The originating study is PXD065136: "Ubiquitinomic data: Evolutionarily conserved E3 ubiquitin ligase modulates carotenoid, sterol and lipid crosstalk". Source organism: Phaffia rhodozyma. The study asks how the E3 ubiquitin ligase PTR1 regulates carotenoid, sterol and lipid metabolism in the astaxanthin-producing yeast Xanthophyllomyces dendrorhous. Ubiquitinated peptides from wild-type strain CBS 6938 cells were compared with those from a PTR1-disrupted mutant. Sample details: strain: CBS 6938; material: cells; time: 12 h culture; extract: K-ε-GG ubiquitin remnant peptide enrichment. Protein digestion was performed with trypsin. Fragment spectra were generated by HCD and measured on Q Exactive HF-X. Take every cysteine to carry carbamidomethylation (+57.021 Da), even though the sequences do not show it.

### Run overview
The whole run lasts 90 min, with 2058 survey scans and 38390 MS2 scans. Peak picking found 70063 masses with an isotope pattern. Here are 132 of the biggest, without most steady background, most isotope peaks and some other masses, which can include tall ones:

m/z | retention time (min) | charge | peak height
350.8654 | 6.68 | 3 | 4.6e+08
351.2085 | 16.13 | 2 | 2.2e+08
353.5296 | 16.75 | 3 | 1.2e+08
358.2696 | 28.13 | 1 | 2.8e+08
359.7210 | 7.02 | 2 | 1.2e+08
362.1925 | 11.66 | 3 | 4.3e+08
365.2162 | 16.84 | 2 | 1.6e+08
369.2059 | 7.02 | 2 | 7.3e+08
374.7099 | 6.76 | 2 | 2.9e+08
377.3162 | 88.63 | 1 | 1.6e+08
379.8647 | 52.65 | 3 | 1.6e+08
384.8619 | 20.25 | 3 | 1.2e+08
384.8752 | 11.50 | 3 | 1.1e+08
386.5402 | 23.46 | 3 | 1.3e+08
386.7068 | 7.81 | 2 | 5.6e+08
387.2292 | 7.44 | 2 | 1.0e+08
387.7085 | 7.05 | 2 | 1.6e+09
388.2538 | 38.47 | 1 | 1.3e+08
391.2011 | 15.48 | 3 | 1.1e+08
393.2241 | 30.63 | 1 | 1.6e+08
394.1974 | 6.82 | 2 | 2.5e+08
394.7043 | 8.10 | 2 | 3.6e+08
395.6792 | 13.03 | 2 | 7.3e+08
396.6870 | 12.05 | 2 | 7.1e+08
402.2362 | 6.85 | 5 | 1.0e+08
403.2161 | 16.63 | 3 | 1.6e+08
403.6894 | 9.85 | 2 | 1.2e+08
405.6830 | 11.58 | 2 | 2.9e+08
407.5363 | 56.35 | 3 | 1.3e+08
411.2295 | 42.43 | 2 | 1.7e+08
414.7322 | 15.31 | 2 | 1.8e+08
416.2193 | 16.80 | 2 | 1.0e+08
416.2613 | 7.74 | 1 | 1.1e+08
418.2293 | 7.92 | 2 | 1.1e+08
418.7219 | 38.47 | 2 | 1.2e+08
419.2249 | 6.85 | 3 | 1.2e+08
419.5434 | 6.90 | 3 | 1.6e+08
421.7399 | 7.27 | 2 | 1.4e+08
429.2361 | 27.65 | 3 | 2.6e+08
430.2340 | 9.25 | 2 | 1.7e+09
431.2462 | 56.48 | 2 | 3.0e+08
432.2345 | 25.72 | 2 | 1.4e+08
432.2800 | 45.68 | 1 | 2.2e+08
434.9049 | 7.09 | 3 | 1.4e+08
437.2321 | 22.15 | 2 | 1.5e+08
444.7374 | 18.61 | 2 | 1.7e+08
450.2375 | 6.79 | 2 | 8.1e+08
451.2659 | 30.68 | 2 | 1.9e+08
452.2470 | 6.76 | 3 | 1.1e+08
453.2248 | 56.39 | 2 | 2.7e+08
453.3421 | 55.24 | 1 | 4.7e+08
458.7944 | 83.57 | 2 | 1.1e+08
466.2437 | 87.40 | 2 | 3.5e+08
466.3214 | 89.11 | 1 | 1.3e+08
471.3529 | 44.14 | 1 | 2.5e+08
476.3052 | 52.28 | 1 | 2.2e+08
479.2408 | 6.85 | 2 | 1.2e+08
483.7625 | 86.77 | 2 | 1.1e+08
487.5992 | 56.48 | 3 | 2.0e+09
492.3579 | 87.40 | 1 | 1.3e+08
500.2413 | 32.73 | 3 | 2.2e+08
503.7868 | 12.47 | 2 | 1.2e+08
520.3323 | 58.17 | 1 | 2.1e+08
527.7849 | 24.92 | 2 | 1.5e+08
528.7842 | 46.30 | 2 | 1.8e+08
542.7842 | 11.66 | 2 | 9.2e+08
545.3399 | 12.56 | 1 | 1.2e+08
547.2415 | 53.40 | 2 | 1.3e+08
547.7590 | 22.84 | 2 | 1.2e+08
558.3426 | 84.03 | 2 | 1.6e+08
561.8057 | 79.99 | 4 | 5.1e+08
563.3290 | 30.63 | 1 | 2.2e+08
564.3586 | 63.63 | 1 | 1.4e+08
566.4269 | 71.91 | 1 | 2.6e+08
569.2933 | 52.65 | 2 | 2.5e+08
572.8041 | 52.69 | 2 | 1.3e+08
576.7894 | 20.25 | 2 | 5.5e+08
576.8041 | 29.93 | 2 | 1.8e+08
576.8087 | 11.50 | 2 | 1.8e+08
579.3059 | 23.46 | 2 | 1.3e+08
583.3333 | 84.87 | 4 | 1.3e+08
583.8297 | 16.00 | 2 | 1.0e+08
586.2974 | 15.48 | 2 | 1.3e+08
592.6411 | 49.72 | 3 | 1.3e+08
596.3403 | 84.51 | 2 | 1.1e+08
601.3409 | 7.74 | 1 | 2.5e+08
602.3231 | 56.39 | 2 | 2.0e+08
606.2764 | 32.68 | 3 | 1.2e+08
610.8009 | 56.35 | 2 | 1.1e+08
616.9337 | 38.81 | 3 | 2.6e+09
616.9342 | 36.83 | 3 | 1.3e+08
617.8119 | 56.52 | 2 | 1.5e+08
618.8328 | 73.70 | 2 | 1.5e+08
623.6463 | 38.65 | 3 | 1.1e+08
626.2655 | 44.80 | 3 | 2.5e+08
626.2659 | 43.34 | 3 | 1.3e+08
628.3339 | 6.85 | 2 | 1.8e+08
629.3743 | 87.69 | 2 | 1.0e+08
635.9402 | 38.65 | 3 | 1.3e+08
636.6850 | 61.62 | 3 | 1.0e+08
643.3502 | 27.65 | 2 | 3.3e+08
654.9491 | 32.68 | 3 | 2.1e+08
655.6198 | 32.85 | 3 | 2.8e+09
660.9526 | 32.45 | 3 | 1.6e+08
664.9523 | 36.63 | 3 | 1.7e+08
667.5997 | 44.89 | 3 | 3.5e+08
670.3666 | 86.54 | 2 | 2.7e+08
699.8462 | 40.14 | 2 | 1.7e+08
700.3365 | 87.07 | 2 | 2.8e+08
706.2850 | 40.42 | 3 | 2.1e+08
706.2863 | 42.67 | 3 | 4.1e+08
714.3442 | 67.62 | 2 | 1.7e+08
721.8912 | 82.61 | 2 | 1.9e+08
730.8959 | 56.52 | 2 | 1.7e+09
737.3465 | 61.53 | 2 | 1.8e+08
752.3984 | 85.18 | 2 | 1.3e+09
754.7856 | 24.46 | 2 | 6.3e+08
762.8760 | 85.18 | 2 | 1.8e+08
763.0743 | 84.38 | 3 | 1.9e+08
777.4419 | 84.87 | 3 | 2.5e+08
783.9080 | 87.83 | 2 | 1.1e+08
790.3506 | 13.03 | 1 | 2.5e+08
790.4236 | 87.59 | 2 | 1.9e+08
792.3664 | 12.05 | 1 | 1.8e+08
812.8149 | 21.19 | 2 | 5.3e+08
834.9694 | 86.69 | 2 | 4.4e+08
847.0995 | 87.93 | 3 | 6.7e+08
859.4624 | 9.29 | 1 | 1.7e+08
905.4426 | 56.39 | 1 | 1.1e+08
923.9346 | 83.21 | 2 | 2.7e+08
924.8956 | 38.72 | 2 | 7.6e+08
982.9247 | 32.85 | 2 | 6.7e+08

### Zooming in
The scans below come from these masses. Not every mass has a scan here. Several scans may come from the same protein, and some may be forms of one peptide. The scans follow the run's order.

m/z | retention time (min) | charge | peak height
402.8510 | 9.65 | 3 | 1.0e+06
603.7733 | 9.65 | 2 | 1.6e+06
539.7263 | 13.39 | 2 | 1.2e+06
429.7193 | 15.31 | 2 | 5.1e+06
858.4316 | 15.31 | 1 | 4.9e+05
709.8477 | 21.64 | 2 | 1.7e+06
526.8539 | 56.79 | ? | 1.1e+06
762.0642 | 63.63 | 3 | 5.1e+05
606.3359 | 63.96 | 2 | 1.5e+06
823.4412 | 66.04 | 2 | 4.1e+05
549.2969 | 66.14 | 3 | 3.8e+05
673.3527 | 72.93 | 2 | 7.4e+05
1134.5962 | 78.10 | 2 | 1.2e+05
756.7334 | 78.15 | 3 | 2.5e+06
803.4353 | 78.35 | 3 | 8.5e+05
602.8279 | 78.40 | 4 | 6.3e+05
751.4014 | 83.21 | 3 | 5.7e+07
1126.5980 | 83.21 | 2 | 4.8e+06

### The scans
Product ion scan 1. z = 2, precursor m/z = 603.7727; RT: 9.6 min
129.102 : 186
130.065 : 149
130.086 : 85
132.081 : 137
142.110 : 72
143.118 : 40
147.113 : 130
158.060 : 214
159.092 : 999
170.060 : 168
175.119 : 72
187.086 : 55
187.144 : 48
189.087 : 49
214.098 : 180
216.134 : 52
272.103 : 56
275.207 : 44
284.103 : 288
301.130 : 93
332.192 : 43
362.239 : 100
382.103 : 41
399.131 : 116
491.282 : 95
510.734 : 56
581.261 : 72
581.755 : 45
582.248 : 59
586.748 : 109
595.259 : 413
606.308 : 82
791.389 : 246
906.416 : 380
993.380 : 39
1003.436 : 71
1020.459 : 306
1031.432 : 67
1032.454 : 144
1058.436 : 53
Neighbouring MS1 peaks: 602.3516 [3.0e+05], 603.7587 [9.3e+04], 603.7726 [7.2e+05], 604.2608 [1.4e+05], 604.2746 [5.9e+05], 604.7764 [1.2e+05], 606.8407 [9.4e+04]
Interpretation: WNDGQDESKK (confident)
Interpreted peaks: 147.113 [y1], 275.207 [y2], 362.239 [y3], 491.282 [y4], 606.308 [y5], 791.389 [y7], 906.416 [y8], 1020.459 [y9], 510.734 [y9(2+)], 301.130 [b2], 129.102 [y1-H2O], 130.086 [y1-NH3], 1003.436 [y9-NH3], 284.103 [b2-NH3], 399.131 [b3-NH3], 595.259 [precursor-NH3(2+)], 216.134 [internal SK], 159.092 [immonium W]

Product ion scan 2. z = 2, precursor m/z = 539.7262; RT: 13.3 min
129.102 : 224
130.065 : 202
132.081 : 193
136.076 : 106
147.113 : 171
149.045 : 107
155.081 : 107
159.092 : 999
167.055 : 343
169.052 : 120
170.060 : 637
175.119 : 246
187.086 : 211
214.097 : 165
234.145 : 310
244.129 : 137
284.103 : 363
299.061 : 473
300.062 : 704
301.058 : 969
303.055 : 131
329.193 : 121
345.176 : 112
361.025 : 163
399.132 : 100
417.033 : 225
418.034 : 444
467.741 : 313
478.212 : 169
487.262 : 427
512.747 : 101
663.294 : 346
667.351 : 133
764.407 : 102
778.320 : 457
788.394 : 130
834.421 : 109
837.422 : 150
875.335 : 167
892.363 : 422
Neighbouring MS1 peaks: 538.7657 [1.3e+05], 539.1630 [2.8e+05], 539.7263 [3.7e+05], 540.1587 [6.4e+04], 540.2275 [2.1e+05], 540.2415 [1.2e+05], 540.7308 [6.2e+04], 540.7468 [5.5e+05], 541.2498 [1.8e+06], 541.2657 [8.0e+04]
Compared with scan 1, this peptide measures about 128.09 Da lighter. The peaks in common include scan 1's y1. Moved by the same mass: that scan's y3 to 234.145 (y2 here), y5 to 478.212 (y4 here), y7 to 663.294 (y6 here), y8 to 778.320 (y7 here), y9 to 892.363 (y8 here).
Interpretation: WNDGQDESK (confident)
Interpreted peaks: 147.113 [y1], 234.145 [y2], 478.212 [y4], 663.294 [y6], 778.320 [y7], 892.363 [y8], 129.102 [y1-H2O], 345.176 [y3-H2O], 875.335 [y8-NH3], 284.103 [b2-NH3], 399.132 [b3-NH3], 159.092 [immonium W]

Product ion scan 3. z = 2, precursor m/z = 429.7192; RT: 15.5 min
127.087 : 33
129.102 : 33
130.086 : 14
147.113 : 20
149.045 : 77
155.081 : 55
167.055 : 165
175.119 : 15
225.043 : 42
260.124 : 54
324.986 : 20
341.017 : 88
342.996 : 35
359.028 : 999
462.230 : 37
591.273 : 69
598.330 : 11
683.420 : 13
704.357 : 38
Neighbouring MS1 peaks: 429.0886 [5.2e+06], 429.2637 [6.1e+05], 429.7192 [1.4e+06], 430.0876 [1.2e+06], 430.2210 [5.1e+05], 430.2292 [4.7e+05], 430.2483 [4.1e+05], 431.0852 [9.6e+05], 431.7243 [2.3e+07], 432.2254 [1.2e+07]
Interpretation: GPIESAER (fairly confident)
Interpreted peaks: 175.119 [y1], 462.230 [y4], 591.273 [y5], 704.357 [y6], 155.081 [b2], 127.087 [a2]

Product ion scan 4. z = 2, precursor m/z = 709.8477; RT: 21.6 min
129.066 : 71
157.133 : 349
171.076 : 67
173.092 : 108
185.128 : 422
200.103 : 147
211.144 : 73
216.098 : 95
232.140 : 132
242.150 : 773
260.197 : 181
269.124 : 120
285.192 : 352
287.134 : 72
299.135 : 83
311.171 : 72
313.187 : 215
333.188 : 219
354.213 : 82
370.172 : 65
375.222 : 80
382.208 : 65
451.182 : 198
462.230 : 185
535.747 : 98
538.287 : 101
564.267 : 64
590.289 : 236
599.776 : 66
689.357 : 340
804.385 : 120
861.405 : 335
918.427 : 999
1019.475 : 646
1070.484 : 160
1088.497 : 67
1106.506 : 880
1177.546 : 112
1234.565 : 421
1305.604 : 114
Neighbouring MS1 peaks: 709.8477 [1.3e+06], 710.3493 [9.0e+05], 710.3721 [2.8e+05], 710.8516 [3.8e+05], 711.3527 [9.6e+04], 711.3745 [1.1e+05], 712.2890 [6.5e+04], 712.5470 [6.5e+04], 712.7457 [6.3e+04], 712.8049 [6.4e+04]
Interpretation: IAGASTGGDVQETGR (confident)
Interpreted peaks: 232.140 [y2], 333.188 [y3], 462.230 [y4], 590.289 [y5], 689.357 [y6], 804.385 [y7], 861.405 [y8], 918.427 [y9], 1019.475 [y10], 1106.506 [y11], 1177.546 [y12], 1234.565 [y13], 1305.604 [y14], 185.128 [b2], 242.150 [b3], 313.187 [b4], 1088.497 [y11-H2O], 382.208 [b5-H2O], 157.133 [a2], 285.192 [a4], 129.066 [internal AG], 200.103 [internal AGA], 216.098 [internal GAS], 287.134 [internal AGAS]

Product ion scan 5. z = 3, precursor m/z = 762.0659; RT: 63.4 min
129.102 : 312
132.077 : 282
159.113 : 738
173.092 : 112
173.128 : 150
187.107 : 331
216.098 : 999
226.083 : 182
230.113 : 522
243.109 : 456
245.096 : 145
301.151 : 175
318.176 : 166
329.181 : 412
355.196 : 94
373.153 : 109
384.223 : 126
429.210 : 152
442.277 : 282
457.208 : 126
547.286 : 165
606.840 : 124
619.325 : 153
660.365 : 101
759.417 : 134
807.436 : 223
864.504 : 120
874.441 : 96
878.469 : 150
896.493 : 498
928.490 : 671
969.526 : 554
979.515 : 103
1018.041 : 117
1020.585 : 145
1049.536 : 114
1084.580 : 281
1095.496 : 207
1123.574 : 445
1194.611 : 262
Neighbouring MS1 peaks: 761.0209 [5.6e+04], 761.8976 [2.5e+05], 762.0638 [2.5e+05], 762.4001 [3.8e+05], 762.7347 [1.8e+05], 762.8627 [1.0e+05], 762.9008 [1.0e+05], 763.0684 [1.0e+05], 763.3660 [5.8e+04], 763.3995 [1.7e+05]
Interpretation: SVNQPM(ox)QTGIKPIDAM(ox)VPIGR (fairly confident)
Interpreted peaks: 442.277 [y4], 759.417 [y7], 874.441 [y8], 1084.580 [y10], 606.840 [y11(2+)], 928.490 [y17(2+)], 1049.536 [y19(2+)], 187.107 [b2], 301.151 [b3], 429.210 [b4], 1020.585 [y10-CH4SO], 896.493 [y17-CH4SO(2+)], 159.113 [a2], 373.153 [internal QPM(ox)]
Likely interfering peptide: TNLAGSTAFLSNQAK, 2+, precursor 761.90. Ions: 216.098 [b2], 329.181 [b3], 547.286 [y5], 660.365 [y6], 807.436 [y7], 878.469 [y8], 979.515 [y9], 1123.574 [y11], 1194.611 [y12]

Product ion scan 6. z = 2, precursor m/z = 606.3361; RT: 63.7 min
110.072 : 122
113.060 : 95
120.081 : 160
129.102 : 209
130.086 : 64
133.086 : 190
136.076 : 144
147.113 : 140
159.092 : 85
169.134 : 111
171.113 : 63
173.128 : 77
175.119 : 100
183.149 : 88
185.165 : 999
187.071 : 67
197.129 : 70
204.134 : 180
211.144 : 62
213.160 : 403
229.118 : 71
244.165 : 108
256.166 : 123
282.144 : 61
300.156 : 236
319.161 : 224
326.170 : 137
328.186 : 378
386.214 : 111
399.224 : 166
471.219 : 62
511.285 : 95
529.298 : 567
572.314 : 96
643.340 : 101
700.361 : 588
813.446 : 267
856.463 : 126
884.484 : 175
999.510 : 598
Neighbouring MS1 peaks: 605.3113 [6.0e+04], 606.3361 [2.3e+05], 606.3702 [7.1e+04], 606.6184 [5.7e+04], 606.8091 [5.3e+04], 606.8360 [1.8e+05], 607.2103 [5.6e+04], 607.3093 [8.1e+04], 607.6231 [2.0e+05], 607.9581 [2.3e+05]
Interpretation: VLDALGNPIDGK (confident)
Interpreted peaks: 147.113 [y1], 204.134 [y2], 319.161 [y3], 529.298 [y5], 643.340 [y6], 700.361 [y7], 813.446 [y8], 884.484 [y9], 999.510 [y10], 213.160 [b2], 328.186 [b3], 399.224 [b4], 129.102 [y1-H2O], 130.086 [y1-NH3], 511.285 [y5-H2O], 185.165 [a2], 171.113 [internal LG], 183.149 [internal PI-CO], 187.071 [internal DA], 211.144 [internal PI], 229.118 [internal LD], 300.156 [internal LDA], 326.170 [internal PID]

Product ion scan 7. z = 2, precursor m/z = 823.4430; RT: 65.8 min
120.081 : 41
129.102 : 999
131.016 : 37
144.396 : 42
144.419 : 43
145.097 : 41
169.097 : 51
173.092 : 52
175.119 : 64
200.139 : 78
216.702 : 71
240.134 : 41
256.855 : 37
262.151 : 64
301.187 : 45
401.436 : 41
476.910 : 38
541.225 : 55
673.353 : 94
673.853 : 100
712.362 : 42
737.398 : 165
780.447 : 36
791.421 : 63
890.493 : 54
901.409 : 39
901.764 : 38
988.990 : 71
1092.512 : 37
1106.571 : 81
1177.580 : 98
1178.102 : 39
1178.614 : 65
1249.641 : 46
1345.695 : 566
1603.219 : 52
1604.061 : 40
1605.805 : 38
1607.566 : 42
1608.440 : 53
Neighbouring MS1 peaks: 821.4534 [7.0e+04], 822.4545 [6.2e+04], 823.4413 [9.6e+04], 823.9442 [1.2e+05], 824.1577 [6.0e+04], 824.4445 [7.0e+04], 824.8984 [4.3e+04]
Interpretation: TAKPAASEVSSILESR (fairly confident)
Interpreted peaks: 175.119 [y1], 262.151 [y2], 791.421 [y7], 890.493 [y8], 1106.571 [y10], 1345.695 [y13], 673.353 [y13(2+)], 737.398 [y14(2+)], 173.092 [b2], 301.187 [b3], 145.097 [a2], 240.134 [internal PAA], 673.853 [y13(2+)+i]

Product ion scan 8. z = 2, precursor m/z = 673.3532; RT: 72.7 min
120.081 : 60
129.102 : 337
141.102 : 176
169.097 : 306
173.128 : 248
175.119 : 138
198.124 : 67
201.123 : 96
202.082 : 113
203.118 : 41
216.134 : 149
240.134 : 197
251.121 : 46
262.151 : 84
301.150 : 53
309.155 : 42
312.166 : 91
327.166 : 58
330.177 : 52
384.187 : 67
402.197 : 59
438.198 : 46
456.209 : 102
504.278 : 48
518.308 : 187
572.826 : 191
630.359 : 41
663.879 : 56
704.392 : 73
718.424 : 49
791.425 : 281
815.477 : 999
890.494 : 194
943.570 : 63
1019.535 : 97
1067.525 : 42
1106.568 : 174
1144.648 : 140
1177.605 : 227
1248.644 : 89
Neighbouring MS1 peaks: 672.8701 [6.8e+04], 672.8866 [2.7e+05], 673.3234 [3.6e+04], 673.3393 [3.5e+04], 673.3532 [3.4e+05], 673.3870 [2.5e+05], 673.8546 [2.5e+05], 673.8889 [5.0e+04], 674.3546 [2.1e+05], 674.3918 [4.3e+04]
Compared with scan 7, this peptide measures about 300.18 Da lighter. Shared peaks include scan 7's y1, y2, y7, y8 and y10.
Interpretation: PAASEVSSILESR (confident)
Interpreted peaks: 175.119 [y1], 262.151 [y2], 504.278 [y4], 704.392 [y6], 791.425 [y7], 890.494 [y8], 1019.535 [y9], 1106.568 [y10], 1177.605 [y11], 1248.644 [y12], 169.097 [b2], 240.134 [b3], 327.166 [b4], 456.209 [b5], 309.155 [b4-H2O], 438.198 [b5-H2O], 141.102 [a2], 173.128 [internal SI-CO], 201.123 [internal SI]

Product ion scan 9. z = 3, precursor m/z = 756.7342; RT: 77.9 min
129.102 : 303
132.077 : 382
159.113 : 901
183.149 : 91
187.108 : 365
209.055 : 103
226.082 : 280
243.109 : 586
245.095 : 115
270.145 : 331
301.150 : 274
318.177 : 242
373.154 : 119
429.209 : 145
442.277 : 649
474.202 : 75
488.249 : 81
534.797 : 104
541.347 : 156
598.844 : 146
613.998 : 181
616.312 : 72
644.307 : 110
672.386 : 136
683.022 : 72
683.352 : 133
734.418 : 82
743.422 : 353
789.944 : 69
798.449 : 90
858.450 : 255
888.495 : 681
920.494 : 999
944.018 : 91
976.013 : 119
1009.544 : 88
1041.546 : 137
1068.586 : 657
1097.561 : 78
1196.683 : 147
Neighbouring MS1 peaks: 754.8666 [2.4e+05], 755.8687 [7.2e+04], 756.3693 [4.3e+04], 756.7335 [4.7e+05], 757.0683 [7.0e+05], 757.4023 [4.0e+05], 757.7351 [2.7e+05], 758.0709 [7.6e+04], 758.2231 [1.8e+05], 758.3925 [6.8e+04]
Compared with scan 5, the neutral mass is about 16.00 Da lighter. Recurring here: scan 5's b2, b3, b4 and y4. Moved by the same mass, divided by the ion's charge: that scan's y7 to 743.422, y8 to 858.450, y10 to 1068.586, y11(2+) to 598.844, y17(2+) to 920.494.
Interpretation: SVNQPM(ox)QTGIKPIDAMVPIGR (confident)
Interpreted peaks: 442.277 [y4], 541.347 [y5], 672.386 [y6], 743.422 [y7], 858.450 [y8], 1068.586 [y10], 534.797 [y10(2+)], 1196.683 [y11], 598.844 [y11(2+)], 734.418 [y14(2+)], 798.449 [y15(2+)], 920.494 [y17(2+)], 1041.546 [y19(2+)], 187.108 [b2], 301.150 [b3], 429.209 [b4], 789.944 [y15-NH3(2+)], 888.495 [y17-CH4SO(2+)], 976.013 [y18-NH3(2+)], 1009.544 [y19-CH4SO(2+)], 159.113 [a2], 243.109 [internal NQ], 245.095 [internal PM(ox)], 373.154 [internal QPM(ox)], 474.202 [internal PM(ox)QT], 644.307 [internal PM(ox)QTGI]

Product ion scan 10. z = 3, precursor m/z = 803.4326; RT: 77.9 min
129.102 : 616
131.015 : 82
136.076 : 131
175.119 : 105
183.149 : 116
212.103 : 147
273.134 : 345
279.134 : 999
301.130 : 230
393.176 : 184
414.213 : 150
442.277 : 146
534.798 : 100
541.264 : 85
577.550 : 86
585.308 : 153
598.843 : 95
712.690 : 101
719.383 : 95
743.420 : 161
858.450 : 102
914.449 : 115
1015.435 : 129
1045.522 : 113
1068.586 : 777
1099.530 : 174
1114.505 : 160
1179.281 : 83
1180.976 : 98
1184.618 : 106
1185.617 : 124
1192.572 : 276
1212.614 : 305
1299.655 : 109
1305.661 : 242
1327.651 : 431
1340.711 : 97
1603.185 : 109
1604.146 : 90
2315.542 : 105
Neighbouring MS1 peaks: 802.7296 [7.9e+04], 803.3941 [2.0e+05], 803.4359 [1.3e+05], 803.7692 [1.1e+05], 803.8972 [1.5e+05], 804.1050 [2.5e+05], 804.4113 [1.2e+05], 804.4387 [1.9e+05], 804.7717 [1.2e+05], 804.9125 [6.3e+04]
Compared with scan 9, the neutral mass is about 140.10 Da heavier. Recurring here: scan 9's y4, y7, y8, y10, y10(2+) and y11(2+).
Interpretation: RSVNQPMQTGIKPIDAMVPIGR (fairly confident)
Interpreted peaks: 175.119 [y1], 442.277 [y4], 743.420 [y7], 858.450 [y8], 1068.586 [y10], 534.798 [y10(2+)], 598.843 [y11(2+)], 585.308 [b5], 1099.530 [b10], 1212.614 [b11], 1340.711 [b12], 719.383 [b13(2+)], 541.264 [b10-H2O(2+)], 1184.618 [a11], 1185.617 [a11+i]

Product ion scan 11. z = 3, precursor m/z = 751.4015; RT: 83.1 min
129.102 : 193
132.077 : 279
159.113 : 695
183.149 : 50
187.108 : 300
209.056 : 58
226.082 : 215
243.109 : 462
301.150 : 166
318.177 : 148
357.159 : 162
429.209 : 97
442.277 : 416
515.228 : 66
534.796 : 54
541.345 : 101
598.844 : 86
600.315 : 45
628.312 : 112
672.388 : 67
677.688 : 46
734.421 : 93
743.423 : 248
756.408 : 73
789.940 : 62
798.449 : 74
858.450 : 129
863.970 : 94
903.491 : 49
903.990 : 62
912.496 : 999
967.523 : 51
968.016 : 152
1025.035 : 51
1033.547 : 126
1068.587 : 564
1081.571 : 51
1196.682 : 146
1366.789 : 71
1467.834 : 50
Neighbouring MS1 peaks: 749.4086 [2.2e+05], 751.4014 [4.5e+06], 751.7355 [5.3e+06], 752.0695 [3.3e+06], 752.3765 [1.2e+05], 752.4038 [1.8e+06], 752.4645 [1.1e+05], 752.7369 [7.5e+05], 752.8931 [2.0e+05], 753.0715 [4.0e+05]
Compared with scan 9, this peptide measures about 16.00 Da lighter. Shared peaks include scan 9's y7, y8, y10, y10(2+), y11, y11(2+), y14(2+) and y15(2+). Shifted by that mass, divided by the ion's charge: that scan's y17(2+) to 912.496, y19(2+) to 1033.547.
Interpretation: SVNQPMQTGIKPIDAMVPIGR (confident)
Interpreted peaks: 442.277 [y4], 541.345 [y5], 672.388 [y6], 743.423 [y7], 858.450 [y8], 1068.587 [y10], 534.796 [y10(2+)], 1196.682 [y11], 598.844 [y11(2+)], 1366.789 [y13], 1467.834 [y14], 734.421 [y14(2+)], 798.449 [y15(2+)], 863.970 [y16(2+)], 912.496 [y17(2+)], 1033.547 [y19(2+)], 187.108 [b2], 301.150 [b3], 429.209 [b4], 789.940 [y15-NH3(2+)], 903.491 [y17-H2O(2+)], 903.990 [y17-NH3(2+)], 967.523 [y18-H2O(2+)], 968.016 [y18-NH3(2+)], 1025.035 [y19-NH3(2+)], 159.113 [a2], 243.109 [internal NQ], 357.159 [internal QPM], 515.228 [internal PMQTG], 628.312 [internal PMQTGI]

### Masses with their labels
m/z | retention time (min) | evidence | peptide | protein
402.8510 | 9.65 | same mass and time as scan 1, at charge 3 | WNDGQDESKK | ATP synthase subunit alpha (A0A0F7SX45)
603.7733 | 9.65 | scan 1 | WNDGQDESKK | ATP synthase subunit alpha (A0A0F7SX45)
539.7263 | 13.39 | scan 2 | WNDGQDESK | ATP synthase subunit alpha (A0A0F7SX45)
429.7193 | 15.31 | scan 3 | GPIESAER | ATP synthase subunit alpha (A0A0F7SX45)
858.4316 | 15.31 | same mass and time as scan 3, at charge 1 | GPIESAER | ATP synthase subunit alpha (A0A0F7SX45)
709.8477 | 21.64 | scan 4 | IAGASTGGDVQETGR | ATP synthase subunit alpha (A0A0F7SX45)
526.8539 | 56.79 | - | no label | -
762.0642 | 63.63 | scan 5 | SVNQPM(ox)QTGIKPIDAM(ox)VPIGR | ATP synthase subunit alpha (A0A0F7SX45)
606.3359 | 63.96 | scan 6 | VLDALGNPIDGK | ATP synthase subunit alpha (A0A0F7SX45)
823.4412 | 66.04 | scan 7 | TAKPAASEVSSILESR | ATP synthase subunit alpha (A0A0F7SX45)
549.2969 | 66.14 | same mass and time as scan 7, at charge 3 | TAKPAASEVSSILESR | ATP synthase subunit alpha (A0A0F7SX45)
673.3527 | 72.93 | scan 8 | PAASEVSSILESR | ATP synthase subunit alpha (A0A0F7SX45)
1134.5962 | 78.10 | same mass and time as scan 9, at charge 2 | SVNQPM(ox)QTGIKPIDAMVPIGR | ATP synthase subunit alpha (A0A0F7SX45)
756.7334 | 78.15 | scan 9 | SVNQPM(ox)QTGIKPIDAMVPIGR | ATP synthase subunit alpha (A0A0F7SX45)
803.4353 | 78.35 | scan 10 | RSVNQPMQTGIKPIDAMVPIGR | ATP synthase subunit alpha (A0A0F7SX45)
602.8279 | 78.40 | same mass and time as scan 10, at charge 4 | RSVNQPMQTGIKPIDAMVPIGR | ATP synthase subunit alpha (A0A0F7SX45)
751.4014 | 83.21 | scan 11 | SVNQPMQTGIKPIDAMVPIGR | ATP synthase subunit alpha (A0A0F7SX45)
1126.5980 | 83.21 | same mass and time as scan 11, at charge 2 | SVNQPMQTGIKPIDAMVPIGR | ATP synthase subunit alpha (A0A0F7SX45)

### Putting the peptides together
- Scans 1, 2, 3, 4, 5, 6, 7, 8, 9, 10 and 11: 9 peptides of ATP synthase subunit alpha (A0A0F7SX45, Phaffia rhodozyma). These scans cover residues 34-64, 141-160, 174-195 and 223-232 of its 544 residues.